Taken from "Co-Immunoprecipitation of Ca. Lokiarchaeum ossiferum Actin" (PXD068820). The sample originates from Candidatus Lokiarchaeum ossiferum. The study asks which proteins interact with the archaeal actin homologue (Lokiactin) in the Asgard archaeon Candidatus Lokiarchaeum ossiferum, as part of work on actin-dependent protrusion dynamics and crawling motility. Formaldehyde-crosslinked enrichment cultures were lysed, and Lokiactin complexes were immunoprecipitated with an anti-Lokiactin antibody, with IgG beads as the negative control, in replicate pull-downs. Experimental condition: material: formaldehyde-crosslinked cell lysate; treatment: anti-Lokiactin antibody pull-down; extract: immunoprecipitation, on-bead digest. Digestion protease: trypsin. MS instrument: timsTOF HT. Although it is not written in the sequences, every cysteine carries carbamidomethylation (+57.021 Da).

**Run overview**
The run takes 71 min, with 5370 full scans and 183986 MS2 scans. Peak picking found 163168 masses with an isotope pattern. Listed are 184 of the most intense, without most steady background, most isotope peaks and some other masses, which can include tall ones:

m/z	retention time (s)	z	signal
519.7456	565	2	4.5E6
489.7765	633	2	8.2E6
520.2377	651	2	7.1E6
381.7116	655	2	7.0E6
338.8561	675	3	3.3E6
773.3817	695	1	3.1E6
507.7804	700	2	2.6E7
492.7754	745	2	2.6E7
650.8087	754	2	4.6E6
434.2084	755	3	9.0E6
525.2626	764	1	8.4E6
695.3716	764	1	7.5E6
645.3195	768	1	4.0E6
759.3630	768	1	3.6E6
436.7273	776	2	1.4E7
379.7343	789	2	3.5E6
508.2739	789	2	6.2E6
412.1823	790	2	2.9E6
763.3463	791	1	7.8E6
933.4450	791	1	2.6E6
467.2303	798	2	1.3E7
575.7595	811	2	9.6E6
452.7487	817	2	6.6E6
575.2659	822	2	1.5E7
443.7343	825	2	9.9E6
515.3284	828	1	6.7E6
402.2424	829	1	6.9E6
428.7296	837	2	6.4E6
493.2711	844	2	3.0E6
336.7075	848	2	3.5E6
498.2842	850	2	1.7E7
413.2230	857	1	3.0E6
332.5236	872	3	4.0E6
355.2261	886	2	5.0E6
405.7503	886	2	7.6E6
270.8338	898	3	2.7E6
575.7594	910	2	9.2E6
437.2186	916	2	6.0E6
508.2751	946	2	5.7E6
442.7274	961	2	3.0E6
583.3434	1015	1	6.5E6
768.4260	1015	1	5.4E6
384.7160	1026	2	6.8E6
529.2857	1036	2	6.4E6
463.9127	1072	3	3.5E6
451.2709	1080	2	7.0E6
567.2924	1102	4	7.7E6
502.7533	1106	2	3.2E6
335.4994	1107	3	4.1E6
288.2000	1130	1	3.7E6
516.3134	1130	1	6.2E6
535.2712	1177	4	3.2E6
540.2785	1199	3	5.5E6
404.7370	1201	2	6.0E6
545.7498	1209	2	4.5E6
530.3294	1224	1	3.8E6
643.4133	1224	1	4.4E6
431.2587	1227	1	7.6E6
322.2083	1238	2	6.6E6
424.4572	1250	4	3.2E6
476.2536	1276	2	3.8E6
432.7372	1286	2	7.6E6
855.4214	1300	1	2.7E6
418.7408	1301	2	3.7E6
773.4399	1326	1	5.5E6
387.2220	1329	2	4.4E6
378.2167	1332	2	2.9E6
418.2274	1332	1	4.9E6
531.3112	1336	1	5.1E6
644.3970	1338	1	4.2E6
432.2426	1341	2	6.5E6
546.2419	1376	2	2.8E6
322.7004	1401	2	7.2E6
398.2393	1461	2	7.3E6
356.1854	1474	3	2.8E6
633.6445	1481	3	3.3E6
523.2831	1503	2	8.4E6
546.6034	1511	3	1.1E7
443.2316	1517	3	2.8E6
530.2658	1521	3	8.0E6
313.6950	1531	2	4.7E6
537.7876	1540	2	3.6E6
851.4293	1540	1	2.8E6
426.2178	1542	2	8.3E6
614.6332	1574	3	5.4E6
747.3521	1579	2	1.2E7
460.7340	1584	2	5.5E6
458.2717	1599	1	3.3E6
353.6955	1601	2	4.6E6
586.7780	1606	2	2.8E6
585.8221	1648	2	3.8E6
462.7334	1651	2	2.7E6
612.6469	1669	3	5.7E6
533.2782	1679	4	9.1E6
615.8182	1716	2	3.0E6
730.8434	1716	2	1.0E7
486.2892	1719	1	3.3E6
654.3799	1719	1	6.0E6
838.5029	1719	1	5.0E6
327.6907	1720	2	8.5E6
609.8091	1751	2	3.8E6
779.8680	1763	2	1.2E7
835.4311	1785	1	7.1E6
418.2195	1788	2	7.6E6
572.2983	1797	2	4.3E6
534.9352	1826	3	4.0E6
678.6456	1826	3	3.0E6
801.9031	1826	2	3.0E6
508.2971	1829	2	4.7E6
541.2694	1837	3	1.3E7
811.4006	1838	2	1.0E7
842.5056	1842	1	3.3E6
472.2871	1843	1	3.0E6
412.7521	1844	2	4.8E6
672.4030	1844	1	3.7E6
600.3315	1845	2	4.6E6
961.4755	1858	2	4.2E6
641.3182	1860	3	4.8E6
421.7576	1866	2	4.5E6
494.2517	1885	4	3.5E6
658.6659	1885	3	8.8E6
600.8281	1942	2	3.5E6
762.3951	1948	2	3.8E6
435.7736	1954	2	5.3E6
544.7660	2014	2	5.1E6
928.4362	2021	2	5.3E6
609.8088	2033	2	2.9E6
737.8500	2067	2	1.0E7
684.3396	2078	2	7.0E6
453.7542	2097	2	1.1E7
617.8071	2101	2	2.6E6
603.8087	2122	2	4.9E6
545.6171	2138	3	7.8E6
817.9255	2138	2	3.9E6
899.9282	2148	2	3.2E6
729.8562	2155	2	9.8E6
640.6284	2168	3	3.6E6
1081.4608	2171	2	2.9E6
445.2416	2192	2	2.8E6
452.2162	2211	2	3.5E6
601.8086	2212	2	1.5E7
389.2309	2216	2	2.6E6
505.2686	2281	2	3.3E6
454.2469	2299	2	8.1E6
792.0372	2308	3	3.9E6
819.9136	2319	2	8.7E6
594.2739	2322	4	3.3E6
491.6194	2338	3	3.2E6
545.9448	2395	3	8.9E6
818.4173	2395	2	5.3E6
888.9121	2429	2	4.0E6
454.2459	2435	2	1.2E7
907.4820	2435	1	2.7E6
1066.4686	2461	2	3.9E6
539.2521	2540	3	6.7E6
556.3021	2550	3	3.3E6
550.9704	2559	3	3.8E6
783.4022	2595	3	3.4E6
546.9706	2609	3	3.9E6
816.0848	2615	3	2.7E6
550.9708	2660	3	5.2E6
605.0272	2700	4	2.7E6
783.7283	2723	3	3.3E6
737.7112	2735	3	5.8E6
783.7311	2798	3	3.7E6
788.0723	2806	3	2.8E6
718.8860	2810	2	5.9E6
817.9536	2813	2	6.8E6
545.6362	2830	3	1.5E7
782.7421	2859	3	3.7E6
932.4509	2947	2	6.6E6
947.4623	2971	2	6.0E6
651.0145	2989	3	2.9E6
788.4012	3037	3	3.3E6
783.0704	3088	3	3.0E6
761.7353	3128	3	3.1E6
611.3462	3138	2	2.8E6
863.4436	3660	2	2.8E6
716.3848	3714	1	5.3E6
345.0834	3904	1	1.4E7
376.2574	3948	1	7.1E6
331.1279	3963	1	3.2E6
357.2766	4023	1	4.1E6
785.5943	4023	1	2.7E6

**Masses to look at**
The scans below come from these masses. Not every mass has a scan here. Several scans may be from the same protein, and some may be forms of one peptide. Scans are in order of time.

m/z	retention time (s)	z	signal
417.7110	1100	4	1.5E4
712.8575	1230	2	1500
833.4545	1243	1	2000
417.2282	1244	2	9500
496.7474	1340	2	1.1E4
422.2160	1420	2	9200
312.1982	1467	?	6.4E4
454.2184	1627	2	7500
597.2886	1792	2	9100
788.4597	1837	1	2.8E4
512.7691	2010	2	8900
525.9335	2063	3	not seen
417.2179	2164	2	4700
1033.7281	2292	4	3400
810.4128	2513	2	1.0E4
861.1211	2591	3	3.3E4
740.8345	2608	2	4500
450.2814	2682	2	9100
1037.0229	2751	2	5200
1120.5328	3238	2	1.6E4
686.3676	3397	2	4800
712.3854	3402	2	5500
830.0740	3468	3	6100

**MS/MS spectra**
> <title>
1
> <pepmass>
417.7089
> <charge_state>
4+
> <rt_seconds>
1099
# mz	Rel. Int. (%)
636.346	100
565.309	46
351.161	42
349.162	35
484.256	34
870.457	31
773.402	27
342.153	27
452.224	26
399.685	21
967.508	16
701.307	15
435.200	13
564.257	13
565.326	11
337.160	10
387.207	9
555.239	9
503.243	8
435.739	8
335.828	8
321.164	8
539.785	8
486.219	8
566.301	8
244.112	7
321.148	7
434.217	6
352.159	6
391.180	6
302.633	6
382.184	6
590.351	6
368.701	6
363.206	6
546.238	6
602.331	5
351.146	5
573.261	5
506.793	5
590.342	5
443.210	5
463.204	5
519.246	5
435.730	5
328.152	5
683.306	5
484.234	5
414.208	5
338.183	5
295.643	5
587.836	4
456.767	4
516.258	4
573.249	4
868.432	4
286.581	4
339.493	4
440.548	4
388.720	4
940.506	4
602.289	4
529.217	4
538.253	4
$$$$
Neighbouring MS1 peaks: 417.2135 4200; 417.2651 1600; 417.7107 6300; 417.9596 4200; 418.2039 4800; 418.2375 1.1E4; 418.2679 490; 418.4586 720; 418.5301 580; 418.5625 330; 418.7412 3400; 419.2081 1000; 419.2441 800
Rank 1: HGPGHSQPPHALNYR
Confidence in the match: 0.99
What each peak is:
338.183  y(2)
452.224  y(3)
565.309  y(4)
636.346  y(5)
773.402  y(6)
387.207  y(6)++
870.457  y(7)
435.730  y(7)++
967.508  y(8)
484.256  y(8)++
349.162  b(4)
486.219  b(5)
573.249  b(6)
701.307  b(7)
351.161  b(7)++
399.685  b(8)++
434.217  y(3)-H2O
435.200  y(3)-NH3
555.239  b(6)-H2O
683.306  b(7)-H2O
342.153  b(7)-H2O++
321.164  a(4)

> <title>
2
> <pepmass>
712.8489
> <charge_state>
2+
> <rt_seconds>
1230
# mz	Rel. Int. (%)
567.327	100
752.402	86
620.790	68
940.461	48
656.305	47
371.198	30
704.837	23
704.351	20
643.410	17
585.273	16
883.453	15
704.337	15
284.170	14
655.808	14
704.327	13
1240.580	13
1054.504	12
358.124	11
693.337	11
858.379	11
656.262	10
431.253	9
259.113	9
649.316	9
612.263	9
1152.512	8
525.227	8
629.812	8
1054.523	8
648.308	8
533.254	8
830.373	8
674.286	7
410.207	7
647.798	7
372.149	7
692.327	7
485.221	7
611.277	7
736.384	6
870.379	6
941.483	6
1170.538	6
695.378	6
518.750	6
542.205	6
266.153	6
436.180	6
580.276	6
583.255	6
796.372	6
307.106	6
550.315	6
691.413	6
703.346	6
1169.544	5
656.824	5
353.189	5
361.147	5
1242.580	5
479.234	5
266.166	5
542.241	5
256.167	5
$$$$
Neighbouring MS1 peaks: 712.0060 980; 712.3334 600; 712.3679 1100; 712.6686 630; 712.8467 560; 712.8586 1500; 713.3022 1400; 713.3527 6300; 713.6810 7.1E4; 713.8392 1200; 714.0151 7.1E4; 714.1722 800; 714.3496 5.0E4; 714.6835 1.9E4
Rank 1: LAADNGMGQPVSHK
Confidence in the match: 0.99
What each peak is:
284.170  y(2)
567.327  y(5)
695.378  y(6)
752.402  y(7)
883.453  y(8)
940.461  y(9)
1169.544  y(11)
585.273  y(11)++
1240.580  y(12)
620.790  y(12)++
656.305  y(13)++
256.167  b(3)
371.198  b(4)
858.379  b(9)
1054.504  b(11)
353.189  y(3)-H2O
518.750  y(10)-H2O++
1152.512  y(11)-NH3
647.798  y(13)-NH3++
525.227  b(6)-NH3
656.262  b(7)-NH3
704.337  parent-NH3++
704.837  parent-NH3++ isotope
1170.538  y(11) isotope

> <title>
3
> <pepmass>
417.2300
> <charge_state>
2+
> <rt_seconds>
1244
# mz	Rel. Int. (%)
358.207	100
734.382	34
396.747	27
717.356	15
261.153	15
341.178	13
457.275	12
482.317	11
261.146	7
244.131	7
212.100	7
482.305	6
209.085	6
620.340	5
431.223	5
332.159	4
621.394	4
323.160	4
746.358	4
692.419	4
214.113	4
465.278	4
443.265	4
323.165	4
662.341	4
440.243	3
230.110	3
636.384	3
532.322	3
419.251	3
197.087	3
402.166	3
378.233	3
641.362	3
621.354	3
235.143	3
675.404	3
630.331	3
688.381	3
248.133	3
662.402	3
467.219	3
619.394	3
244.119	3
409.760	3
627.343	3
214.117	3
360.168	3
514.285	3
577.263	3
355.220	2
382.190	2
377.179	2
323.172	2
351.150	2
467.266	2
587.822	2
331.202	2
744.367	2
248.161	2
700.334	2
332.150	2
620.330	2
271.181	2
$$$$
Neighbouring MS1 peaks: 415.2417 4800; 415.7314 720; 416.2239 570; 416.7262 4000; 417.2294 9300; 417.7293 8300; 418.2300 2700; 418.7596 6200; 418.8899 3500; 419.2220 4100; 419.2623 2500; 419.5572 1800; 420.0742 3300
Rank 1: VNYVPNK
Confidence in the match: 0.98
What each peak is:
261.153  y(2)
358.207  y(3)
457.275  y(4)
620.340  y(5)
734.382  y(6)
214.117  b(2)
377.179  b(3)
244.131  y(2)-NH3
341.178  y(3)-NH3
440.243  y(4)-NH3
717.356  y(6)-NH3
212.100  int(PN)

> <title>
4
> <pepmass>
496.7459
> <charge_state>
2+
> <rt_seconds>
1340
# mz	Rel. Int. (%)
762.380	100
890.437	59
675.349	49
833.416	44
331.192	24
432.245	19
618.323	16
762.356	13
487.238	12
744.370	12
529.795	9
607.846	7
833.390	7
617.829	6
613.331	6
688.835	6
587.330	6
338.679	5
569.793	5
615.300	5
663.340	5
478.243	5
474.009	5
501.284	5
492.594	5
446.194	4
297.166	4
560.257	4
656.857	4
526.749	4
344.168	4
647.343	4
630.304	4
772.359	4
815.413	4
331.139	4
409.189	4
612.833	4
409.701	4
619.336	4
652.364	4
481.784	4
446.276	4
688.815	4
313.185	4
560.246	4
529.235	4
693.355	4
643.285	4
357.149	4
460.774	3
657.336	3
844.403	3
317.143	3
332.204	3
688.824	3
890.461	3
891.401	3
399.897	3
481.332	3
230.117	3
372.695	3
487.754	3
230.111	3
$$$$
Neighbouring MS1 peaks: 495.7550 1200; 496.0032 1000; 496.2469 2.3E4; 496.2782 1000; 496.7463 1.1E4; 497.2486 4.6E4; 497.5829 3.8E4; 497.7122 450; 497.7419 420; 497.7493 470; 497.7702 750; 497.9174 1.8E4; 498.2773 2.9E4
Rank 1: unknown
Several fragments fit a peptide of similar m/z: TGASGWTPSK, 2+, precursor 496.24. Ions: b(4) 317.143, y(4) 432.245, b(6) 560.246, y(5) 618.323, y(6) 675.349, y(7) 762.380, y(8) 833.416, y(9) 890.437

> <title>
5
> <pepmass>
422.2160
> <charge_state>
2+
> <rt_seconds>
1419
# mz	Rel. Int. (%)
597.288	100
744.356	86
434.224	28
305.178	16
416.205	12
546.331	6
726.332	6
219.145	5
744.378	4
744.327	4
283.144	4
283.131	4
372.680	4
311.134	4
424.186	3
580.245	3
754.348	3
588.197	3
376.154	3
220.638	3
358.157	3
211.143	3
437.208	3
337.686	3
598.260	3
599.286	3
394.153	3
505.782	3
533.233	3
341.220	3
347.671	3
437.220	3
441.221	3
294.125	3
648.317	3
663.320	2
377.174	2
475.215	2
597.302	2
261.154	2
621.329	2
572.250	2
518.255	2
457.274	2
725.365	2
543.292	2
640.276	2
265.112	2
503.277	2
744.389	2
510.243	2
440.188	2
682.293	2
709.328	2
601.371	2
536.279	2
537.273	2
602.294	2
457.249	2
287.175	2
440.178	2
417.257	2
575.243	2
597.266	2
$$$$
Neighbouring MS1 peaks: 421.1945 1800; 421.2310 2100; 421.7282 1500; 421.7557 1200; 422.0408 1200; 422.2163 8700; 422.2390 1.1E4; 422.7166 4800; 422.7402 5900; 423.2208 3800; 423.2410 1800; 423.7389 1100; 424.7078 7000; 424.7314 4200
Rank 1: VFYETGK
Confidence in the match: 0.95
What each peak is:
305.178  y(3)
434.224  y(4)
597.288  y(5)
744.356  y(6)
372.680  y(6)++
440.178  int(FYE)

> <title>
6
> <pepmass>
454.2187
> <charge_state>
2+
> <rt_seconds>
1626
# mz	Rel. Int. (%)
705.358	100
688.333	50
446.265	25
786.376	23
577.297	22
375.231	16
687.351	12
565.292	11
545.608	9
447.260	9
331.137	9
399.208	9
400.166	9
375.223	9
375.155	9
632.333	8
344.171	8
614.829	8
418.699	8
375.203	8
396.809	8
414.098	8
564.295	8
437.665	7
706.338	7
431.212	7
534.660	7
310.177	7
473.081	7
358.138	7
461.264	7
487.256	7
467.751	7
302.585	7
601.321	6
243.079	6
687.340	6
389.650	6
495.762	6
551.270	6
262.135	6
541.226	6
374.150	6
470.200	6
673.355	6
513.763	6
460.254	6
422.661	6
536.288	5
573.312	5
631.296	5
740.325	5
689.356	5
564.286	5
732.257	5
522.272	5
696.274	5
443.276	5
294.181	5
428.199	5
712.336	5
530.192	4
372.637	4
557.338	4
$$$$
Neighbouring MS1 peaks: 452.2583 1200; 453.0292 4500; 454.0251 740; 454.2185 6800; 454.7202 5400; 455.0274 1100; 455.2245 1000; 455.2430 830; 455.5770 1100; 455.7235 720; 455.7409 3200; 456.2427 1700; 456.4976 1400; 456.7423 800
Rank 1: AMQMAIDK
Confidence in the match: 0.99
What each peak is:
262.135  y(2)
375.223  y(3)
446.265  y(4)
577.297  y(5)
705.358  y(6)
418.699  y(7)++
331.137  b(3)
687.351  y(6)-H2O
688.333  y(6)-NH3
344.171  y(6)-H2O++

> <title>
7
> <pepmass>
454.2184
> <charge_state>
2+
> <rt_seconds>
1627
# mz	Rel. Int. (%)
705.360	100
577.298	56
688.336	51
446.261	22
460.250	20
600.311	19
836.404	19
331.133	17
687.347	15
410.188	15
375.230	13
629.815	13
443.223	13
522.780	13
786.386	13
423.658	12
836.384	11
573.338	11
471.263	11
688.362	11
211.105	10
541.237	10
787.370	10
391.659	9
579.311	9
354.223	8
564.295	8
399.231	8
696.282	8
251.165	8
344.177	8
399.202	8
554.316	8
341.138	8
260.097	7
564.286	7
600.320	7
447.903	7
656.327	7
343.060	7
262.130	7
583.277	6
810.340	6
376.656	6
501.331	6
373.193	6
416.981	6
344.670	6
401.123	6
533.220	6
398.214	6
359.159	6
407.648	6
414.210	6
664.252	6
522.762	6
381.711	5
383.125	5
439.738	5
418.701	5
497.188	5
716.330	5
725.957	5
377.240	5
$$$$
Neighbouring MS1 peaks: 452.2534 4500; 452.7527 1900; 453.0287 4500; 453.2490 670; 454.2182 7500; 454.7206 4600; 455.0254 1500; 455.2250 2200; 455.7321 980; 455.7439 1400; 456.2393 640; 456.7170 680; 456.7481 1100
The same precursor as scan 6 and at about the same time. The peaks in common include that scan's y(3), y(4), y(5), y(6) and y(7)++.
Rank 1: AMQMAIDK
Confidence in the match: 0.98
What each peak is:
375.230  y(3)
446.261  y(4)
577.298  y(5)
705.360  y(6)
836.404  y(7)
418.701  y(7)++
533.220  b(5)
687.347  y(6)-H2O
688.336  y(6)-NH3
344.177  y(6)-H2O++
344.670  y(6)-NH3++
410.188  y(7)-NH3++

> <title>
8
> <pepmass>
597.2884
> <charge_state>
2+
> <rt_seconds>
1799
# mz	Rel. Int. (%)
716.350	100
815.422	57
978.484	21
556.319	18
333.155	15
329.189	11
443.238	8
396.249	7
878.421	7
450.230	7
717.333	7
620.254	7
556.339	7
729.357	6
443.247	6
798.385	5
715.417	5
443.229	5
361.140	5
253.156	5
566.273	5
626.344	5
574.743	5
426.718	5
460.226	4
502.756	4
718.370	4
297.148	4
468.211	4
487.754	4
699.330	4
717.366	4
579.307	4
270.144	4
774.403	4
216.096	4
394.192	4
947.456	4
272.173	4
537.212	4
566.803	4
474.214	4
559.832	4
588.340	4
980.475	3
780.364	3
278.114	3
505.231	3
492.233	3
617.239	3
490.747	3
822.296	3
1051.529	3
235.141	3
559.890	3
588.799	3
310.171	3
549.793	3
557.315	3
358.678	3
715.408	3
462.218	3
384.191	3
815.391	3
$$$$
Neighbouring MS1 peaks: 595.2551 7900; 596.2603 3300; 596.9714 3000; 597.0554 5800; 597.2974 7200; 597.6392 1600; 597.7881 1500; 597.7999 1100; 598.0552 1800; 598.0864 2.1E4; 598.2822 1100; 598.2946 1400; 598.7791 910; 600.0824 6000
Rank 1: GGTYVCINGPR
Confidence in the match: 0.99
What each peak is:
272.173  y(2)
329.189  y(3)
443.238  y(4)
556.319  y(5)
716.350  y(6)
358.678  y(6)++
815.422  y(7)
978.484  y(8)
216.096  b(3)
699.330  y(6)-NH3
798.385  y(7)-NH3
460.226  b(5)-H2O
620.254  b(6)-H2O

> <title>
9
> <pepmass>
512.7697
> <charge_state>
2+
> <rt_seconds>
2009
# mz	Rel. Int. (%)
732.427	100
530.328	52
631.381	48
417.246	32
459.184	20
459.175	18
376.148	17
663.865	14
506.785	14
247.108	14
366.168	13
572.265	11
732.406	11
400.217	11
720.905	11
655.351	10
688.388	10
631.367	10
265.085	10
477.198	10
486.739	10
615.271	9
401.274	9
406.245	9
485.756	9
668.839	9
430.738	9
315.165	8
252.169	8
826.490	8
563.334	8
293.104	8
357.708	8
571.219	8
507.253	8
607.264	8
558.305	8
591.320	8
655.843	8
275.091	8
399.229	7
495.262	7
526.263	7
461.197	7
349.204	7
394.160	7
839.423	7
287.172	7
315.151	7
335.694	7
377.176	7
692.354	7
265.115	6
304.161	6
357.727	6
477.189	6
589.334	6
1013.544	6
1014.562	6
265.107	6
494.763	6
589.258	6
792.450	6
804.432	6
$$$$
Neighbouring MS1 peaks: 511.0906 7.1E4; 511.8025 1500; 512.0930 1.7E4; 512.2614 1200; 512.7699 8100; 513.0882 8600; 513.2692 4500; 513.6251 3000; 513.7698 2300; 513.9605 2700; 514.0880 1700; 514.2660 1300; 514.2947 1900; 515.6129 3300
Rank 1: EYTTILER
Confidence in the match: 0.99
What each peak is:
304.161  y(2)
417.246  y(3)
530.328  y(4)
631.381  y(5)
732.427  y(6)
394.160  b(3)
399.229  y(3)-H2O
400.217  y(3)-NH3
357.708  y(6)-H2O++
376.148  b(3)-H2O
477.198  b(4)-H2O
265.115  a(2)
366.168  a(3)

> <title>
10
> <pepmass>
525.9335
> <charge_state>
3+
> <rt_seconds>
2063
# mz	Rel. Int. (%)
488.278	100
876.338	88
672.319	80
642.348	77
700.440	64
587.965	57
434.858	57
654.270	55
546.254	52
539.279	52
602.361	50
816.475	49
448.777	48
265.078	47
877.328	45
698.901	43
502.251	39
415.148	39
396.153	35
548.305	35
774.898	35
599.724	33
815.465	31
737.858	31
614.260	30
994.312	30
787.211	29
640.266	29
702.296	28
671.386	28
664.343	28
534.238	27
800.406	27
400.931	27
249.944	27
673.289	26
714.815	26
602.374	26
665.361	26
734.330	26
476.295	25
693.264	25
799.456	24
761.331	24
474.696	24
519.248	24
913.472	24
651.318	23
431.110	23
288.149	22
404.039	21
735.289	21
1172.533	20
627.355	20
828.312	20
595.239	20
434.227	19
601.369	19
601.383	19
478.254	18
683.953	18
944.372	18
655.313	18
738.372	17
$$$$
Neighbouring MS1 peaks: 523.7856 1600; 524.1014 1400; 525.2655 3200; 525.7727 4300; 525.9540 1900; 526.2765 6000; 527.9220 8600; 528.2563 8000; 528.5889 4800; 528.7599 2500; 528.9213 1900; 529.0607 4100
Rank 1: MREGASEDVLNNLK
Confidence in the match: 0.90
What each peak is:
488.278  y(4)
601.369  y(5)
700.440  y(6)
815.465  y(7)
288.149  b(2)
761.331  b(7)
876.338  b(8)
614.260  b(6)-H2O

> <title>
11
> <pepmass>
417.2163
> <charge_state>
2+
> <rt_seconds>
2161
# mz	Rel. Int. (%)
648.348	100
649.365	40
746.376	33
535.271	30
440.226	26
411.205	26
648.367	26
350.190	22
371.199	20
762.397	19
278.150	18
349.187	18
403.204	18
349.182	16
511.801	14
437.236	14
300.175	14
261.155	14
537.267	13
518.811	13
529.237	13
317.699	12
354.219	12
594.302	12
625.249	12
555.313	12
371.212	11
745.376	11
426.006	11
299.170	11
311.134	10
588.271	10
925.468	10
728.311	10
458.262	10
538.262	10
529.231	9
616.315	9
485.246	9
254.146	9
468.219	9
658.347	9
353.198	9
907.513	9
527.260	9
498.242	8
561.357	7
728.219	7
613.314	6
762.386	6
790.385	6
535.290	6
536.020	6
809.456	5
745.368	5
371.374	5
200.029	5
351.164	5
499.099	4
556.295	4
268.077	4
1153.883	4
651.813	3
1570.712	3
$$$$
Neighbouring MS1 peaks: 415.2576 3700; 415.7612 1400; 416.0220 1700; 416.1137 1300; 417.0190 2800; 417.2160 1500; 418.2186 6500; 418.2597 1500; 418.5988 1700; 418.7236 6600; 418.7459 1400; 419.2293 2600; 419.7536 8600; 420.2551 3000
Rank 1: ANIWAMK
Confidence in the match: 0.98
What each peak is:
278.150  y(2)
349.187  y(3)
535.271  y(4)
648.348  y(5)
762.397  y(6)
299.170  b(3)
485.246  b(4)
556.295  b(5)
745.368  y(6)-NH3
468.219  b(4)-NH3

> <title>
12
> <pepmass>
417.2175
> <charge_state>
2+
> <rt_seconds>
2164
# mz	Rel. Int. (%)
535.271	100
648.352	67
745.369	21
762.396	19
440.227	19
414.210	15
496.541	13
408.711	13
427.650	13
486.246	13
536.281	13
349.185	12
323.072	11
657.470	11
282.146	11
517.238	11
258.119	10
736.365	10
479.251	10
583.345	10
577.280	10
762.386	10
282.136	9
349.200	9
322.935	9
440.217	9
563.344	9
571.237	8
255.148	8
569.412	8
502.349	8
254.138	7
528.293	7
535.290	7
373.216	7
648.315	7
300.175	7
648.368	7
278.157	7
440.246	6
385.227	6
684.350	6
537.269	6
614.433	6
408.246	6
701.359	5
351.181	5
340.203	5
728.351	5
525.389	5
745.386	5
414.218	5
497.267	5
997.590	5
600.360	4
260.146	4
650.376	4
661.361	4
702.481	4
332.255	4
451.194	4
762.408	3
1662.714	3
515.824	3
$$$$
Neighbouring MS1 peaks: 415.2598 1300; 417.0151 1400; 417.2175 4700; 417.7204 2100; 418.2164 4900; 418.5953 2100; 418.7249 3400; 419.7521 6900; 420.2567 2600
The same precursor as scan 11 and at about the same time. Shared peaks include scan 11's y(2), y(3), y(4), y(5) and y(6).
Rank 1: ANIWAMK
Confidence in the match: 0.98
What each peak is:
278.157  y(2)
349.185  y(3)
535.271  y(4)
648.352  y(5)
762.396  y(6)
745.369  y(6)-NH3
282.146  b(3)-NH3
408.711  parent-NH3++
414.210  int(NIW)

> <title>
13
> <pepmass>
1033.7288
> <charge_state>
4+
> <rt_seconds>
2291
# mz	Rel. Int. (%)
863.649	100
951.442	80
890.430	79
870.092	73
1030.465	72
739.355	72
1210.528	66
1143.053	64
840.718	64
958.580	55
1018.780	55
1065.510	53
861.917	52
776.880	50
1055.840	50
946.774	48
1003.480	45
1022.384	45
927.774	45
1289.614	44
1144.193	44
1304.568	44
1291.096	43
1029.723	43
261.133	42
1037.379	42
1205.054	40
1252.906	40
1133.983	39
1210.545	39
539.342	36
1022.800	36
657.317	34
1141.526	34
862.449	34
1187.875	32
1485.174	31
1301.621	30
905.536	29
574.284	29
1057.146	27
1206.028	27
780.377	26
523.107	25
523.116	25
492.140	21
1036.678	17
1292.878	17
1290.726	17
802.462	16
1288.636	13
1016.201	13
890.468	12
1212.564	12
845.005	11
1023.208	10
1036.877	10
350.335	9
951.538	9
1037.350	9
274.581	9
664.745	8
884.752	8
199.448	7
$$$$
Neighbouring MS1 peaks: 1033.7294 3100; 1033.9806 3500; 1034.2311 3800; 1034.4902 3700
Rank 1: no peptide assigned

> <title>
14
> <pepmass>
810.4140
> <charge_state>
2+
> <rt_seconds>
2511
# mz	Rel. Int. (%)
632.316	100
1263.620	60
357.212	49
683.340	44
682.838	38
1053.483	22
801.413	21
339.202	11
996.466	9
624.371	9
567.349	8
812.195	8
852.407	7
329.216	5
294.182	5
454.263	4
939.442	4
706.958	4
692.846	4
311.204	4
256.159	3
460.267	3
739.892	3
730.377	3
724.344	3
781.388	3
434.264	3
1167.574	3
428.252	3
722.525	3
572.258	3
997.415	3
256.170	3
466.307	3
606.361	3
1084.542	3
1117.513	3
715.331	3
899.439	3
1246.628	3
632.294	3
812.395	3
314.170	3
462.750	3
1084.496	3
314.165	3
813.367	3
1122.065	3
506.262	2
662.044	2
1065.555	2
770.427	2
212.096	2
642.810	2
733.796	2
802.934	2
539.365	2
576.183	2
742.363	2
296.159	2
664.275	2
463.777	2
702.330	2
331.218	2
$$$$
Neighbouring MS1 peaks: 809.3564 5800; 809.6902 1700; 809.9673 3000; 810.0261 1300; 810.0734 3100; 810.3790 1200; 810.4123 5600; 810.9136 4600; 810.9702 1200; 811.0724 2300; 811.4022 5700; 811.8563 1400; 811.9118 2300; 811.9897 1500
Rank 1: AALTPLGGSGEELGGYK
Confidence in the match: 0.90
What each peak is:
852.407  y(8)
939.442  y(9)
996.466  y(10)
1053.483  y(11)
1263.620  y(13)
632.316  y(13)++
682.838  y(14)++
357.212  b(4)
454.263  b(5)
567.349  b(6)
624.371  b(7)
730.377  y(15)-H2O++
339.202  b(4)-H2O
606.361  b(7)-H2O
329.216  a(4)
801.413  parent-H2O++
683.340  y(14)++ isotope

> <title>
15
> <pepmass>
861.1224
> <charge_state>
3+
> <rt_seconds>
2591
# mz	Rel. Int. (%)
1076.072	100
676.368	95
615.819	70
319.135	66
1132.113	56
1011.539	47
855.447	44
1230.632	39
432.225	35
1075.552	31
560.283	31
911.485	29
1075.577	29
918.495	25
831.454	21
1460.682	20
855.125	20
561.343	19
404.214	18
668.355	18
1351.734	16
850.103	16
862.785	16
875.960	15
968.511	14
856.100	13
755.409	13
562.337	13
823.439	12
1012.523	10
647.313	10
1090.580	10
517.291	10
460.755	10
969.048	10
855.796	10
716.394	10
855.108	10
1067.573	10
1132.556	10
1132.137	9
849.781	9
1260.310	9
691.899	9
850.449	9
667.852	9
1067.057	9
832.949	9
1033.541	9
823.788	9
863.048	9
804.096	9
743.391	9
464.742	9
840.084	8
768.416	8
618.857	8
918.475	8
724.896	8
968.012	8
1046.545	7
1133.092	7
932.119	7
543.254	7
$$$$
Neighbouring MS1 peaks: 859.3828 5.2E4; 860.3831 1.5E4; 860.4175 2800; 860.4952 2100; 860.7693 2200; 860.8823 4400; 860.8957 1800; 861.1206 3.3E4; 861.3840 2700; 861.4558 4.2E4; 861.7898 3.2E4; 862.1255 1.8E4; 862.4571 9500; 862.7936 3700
Rank 1: N(+0.98)LSTFRQSNKIQELAIESVVM(+15.99)R isolated at M+1
Confidence in the match: 0.20
Other possibilities: SPNLYIIAFKAESNLSDSEIIEK - 0.10; NLSTFRQSNKIQELAIESVVM(+15.99)R isolated at M+2 - 0.05
What each peak is under the best match:
460.755  y(8)++
517.291  y(9)++
823.439  y(14)++
1133.092  y(19)++
831.454  y(7)-H2O
855.108  parent-NH3+++
855.447  parent-NH3+++ isotope

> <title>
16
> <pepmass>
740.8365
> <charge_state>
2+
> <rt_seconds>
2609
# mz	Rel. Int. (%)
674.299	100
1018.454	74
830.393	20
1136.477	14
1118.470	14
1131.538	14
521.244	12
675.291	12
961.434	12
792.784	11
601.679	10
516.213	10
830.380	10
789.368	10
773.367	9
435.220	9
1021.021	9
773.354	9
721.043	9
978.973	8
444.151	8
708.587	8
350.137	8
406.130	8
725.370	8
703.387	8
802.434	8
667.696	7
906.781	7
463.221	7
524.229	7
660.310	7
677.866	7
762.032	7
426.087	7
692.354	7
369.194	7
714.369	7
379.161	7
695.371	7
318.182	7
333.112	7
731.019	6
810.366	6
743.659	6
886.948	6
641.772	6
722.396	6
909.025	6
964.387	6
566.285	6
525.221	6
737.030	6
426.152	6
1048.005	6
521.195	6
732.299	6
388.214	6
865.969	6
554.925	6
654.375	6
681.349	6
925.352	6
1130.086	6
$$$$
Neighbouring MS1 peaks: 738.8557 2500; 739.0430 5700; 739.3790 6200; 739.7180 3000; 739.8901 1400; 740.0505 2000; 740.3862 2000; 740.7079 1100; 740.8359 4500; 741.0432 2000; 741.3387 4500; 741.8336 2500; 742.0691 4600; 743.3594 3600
Rank 1: DSFIGMGVPDEDAK
Confidence in the match: 0.90
What each peak is:
674.299  y(6)
773.367  y(7)
830.393  y(8)
961.434  y(9)
1018.454  y(10)
1131.538  y(11)
350.137  b(3)
463.221  b(4)
789.368  b(8)-H2O
318.182  int(FIG)

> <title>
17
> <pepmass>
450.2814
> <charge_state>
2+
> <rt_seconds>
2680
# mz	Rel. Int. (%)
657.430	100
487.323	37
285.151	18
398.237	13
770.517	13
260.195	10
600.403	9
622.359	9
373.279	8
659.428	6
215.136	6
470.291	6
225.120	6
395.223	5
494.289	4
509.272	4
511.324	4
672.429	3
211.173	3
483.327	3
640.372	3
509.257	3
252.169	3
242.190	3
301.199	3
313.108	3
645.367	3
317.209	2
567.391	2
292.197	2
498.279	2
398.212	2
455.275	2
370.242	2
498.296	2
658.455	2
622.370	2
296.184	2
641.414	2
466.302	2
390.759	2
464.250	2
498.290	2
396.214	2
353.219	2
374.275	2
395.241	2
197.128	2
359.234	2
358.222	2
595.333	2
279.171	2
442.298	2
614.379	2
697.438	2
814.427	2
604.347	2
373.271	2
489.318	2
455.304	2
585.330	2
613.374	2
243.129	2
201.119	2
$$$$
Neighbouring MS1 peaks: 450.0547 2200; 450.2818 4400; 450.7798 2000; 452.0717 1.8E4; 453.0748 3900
Rank 1: ELGLNIIK
Confidence in the match: 0.99
What each peak is:
260.195  y(2)
373.279  y(3)
487.323  y(4)
600.403  y(5)
657.430  y(6)
770.517  y(7)
640.372  b(6)
470.291  y(4)-NH3
292.197  y(5)-NH3++
225.120  b(2)-H2O
395.223  b(4)-H2O
509.272  b(5)-H2O
622.359  b(6)-H2O
215.136  a(2)
398.237  int(LGLN)

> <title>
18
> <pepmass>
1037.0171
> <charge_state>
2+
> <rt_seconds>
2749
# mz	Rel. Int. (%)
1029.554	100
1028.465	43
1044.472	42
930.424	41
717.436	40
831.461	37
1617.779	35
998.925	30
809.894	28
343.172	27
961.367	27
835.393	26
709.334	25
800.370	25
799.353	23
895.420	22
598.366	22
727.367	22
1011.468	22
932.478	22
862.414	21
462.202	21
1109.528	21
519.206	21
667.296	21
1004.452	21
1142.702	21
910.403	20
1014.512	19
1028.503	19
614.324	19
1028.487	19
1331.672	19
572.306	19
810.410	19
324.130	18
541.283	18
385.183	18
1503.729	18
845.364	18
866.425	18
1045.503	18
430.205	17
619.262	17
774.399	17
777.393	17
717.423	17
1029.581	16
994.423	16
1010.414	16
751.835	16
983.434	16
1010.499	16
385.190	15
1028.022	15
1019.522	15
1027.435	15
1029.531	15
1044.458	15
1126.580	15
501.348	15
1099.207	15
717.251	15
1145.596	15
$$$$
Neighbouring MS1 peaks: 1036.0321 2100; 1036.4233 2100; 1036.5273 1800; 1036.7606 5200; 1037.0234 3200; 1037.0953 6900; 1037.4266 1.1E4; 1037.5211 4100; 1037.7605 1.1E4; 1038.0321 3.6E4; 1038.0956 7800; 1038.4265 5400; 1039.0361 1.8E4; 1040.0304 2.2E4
Rank 1: GWVINSSGENPTDTNQILK
Confidence in the match: 0.90
What each peak is:
501.348  y(4)
831.461  y(7)
1029.554  y(9)
572.306  y(10)++
1503.729  y(14)
1617.779  y(15)
343.172  b(3)
930.424  b(9)
1044.472  b(10)
598.366  y(5)-NH3
1126.580  y(10)-NH3
800.370  y(15)-H2O++
1027.435  b(10)-NH3
1028.022  parent-H2O++
1028.503  parent-NH3++

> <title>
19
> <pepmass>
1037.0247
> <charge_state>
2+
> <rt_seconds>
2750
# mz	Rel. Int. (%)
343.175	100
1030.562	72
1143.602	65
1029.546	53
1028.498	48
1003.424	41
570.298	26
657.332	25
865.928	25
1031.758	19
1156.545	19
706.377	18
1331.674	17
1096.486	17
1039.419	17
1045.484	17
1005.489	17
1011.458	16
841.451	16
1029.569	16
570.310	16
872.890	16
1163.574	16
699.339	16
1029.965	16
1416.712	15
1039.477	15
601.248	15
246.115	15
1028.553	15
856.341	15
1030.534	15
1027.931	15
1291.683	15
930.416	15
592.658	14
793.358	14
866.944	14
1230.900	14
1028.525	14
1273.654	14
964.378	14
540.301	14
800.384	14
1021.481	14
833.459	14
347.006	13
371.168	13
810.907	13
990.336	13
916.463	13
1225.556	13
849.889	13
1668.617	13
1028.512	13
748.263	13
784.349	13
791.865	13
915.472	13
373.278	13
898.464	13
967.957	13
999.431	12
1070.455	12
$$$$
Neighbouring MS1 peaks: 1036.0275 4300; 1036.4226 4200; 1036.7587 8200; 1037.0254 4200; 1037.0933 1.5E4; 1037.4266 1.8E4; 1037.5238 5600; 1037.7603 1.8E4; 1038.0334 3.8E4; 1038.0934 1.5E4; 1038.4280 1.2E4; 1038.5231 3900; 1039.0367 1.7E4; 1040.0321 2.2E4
The same precursor as scan 18 and at about the same time. Shared peaks include that scan's b(3), b(9) and y(9).
Rank 1: GWVINSSGENPTDTNQILK
Confidence in the match: 0.90
What each peak is:
373.278  y(3)
1029.569  y(9)
1143.602  y(10)
1416.712  y(13)
865.928  y(16)++
915.472  y(17)++
343.175  b(3)
570.298  b(5)
657.332  b(6)
930.416  b(9)
800.384  y(15)-H2O++
784.349  b(8)-NH3
1225.556  b(12)-NH3
1028.498  parent-NH3++

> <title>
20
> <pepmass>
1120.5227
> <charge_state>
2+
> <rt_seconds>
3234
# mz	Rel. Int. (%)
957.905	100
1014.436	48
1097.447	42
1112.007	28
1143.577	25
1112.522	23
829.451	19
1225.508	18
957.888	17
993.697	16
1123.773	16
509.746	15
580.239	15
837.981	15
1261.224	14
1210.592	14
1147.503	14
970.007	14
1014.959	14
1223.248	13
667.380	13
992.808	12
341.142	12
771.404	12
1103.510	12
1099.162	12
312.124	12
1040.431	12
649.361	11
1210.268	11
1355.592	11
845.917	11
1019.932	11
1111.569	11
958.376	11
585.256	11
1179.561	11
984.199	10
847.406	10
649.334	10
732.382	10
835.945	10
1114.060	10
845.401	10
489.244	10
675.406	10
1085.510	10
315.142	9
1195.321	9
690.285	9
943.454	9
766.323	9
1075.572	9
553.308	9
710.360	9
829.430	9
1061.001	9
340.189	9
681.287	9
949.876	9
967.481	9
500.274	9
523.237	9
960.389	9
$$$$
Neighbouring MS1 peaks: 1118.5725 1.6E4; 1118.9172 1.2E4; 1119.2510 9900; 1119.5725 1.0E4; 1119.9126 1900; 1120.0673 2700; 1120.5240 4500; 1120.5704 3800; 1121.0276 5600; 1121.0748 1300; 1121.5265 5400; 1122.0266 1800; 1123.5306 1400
Rank 1: LVLPENYWQGPDFTGSCEK
Confidence in the match: 0.90
What each peak is:
580.239  y(5)
681.287  y(6)
1040.431  y(9)
1097.447  y(10)
1225.508  y(11)
957.905  y(16)++
1014.436  y(17)++
829.451  b(7)
1143.577  b(9)
649.361  b(6)-NH3
1112.007  parent-NH3++
341.142  int(PEN)
690.285  int(PENYW)

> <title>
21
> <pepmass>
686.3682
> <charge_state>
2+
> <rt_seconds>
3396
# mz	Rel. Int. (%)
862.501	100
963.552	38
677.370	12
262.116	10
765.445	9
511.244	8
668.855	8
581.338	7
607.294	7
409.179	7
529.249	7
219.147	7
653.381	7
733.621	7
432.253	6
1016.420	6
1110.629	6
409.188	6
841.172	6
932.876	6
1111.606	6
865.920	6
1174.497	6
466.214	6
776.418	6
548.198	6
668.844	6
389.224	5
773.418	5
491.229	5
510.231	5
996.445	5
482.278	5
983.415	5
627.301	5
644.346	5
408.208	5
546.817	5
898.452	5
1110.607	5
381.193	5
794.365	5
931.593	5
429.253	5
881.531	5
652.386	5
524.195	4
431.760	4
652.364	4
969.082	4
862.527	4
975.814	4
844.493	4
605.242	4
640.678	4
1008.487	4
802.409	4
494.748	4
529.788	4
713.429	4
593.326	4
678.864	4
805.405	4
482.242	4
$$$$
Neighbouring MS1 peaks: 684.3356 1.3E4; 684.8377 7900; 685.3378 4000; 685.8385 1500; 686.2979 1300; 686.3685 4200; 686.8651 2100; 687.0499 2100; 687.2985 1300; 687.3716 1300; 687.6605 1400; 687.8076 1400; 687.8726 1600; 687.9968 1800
Rank 1: FNFTPIAFTSVK
Confidence in the match: 0.99
What each peak is:
581.338  y(5)
652.364  y(6)
765.445  y(7)
862.501  y(8)
431.760  y(8)++
963.552  y(9)
482.278  y(9)++
1110.629  y(10)
262.116  b(2)
409.188  b(3)
510.231  b(4)
607.294  b(5)
844.493  y(8)-H2O
546.817  y(10)-H2O++
381.193  a(3)
482.242  a(4)
677.370  parent-H2O++
429.253  int(PIAF)

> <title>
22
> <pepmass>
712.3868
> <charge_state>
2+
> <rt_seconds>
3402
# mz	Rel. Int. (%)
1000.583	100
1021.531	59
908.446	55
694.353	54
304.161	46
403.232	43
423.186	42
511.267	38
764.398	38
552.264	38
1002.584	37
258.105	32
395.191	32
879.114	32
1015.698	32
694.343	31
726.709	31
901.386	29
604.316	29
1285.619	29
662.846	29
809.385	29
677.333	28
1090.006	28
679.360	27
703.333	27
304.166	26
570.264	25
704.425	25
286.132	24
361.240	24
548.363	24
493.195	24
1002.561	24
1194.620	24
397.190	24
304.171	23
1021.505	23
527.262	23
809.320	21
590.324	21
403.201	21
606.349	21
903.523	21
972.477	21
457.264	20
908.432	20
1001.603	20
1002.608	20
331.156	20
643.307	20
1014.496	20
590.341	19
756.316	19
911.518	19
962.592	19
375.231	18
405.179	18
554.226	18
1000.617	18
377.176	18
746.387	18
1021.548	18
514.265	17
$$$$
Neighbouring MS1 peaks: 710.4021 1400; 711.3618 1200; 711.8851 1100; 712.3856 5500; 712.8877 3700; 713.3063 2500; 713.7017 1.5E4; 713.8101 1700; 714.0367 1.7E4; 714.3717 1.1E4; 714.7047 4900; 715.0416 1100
Rank 1: GVFVIVDQYIDR
Confidence in the match: 0.99
What each peak is:
694.353  y(5)
809.385  y(6)
908.446  y(7)
511.267  y(8)++
304.166  b(3)
403.232  b(4)
1021.531  b(9)
677.333  y(5)-NH3

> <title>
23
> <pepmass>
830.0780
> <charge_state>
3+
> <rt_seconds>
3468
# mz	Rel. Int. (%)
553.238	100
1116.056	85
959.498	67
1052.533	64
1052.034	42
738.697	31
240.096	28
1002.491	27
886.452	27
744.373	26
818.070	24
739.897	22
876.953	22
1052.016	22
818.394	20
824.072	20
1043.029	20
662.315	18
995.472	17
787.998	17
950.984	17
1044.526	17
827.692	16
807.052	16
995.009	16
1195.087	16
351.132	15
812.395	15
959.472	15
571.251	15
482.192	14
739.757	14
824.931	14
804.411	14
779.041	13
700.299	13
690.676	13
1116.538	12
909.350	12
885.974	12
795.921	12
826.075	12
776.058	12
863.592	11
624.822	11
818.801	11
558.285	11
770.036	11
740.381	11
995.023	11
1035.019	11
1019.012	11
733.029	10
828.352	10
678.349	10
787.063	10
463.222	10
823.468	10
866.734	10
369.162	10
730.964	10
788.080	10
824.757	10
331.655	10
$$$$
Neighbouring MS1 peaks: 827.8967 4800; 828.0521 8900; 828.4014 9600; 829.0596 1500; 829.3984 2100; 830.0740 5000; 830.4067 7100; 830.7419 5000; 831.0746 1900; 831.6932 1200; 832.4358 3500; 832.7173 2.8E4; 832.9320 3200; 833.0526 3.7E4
Rank 1: unassigned

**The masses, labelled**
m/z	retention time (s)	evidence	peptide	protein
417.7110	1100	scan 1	HGPGHSQPPHALNYR	mtnP
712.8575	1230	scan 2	LAADNGMGQPVSHK	Malate dehydrogenase (A0ABY6HWK7)
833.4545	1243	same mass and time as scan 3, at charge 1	VNYVPNK	rpo3
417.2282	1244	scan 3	VNYVPNK	rpo3
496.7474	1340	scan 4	unknown	-
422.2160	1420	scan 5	VFYETGK	mtnP
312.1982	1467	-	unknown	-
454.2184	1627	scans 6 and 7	AMQMAIDK	Malate dehydrogenase (A0ABY6HWK7)
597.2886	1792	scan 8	GGTYVCINGPR	mtnP
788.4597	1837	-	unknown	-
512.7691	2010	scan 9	EYTTILER	Malate dehydrogenase (A0ABY6HWK7)
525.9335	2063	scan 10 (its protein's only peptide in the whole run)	MREGASEDVLNNLK	GTP 3',8-cyclase (A0ABY6HR00) (rests on one peptide)
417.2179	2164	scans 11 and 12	ANIWAMK	mtnP
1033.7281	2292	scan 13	unknown	-
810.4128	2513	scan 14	AALTPLGGSGEELGGYK	Malate dehydrogenase (A0ABY6HWK7)
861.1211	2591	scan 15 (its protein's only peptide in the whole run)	N(+0.98)LSTFRQSNKIQELAIESVVM(+15.99)R isolated at M+1 (only a guess)	GTP 3',8-cyclase (A0ABY6HR00), if the peptide is right (rests on one peptide)
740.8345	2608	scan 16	DSFIGMGVPDEDAK	Malate dehydrogenase (A0ABY6HWK7)
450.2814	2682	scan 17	ELGLNIIK	mtnP
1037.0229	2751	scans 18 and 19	GWVINSSGENPTDTNQILK	Malate dehydrogenase (A0ABY6HWK7)
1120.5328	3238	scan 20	LVLPENYWQGPDFTGSCEK	rpo3
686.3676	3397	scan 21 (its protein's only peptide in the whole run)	FNFTPIAFTSVK	Haloacid dehalogenase-like hydrolase (A0ABY6HWA2) (rests on one peptide)
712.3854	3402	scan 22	GVFVIVDQYIDR	mtnP
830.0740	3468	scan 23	unknown	-

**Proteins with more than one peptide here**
- Scans 1, 5, 8, 11, 12, 17 and 22: 6 peptides of S-methyl-5'-thioadenosine phosphorylase (mtnP, A0ABY6HSH6). These scans cover residues 57-78, 101-112 and 142-167 of its 287 residues.
- Scans 2, 6, 7, 9, 14, 16, 18 and 19: 6 peptides of Malate dehydrogenase (NEF87_004182, A0ABY6HWK7). These scans cover residues 20-33, 85-106, 207-225, 232-248 and 337-344 of its 390 residues.
- Scans 3 and 20: 2 peptides of DNA-directed RNA polymerase subunit Rpo3 (rpo3, A0ABY6HYW1). These scans cover residues 235-253 and 262-268 of its 318 residues.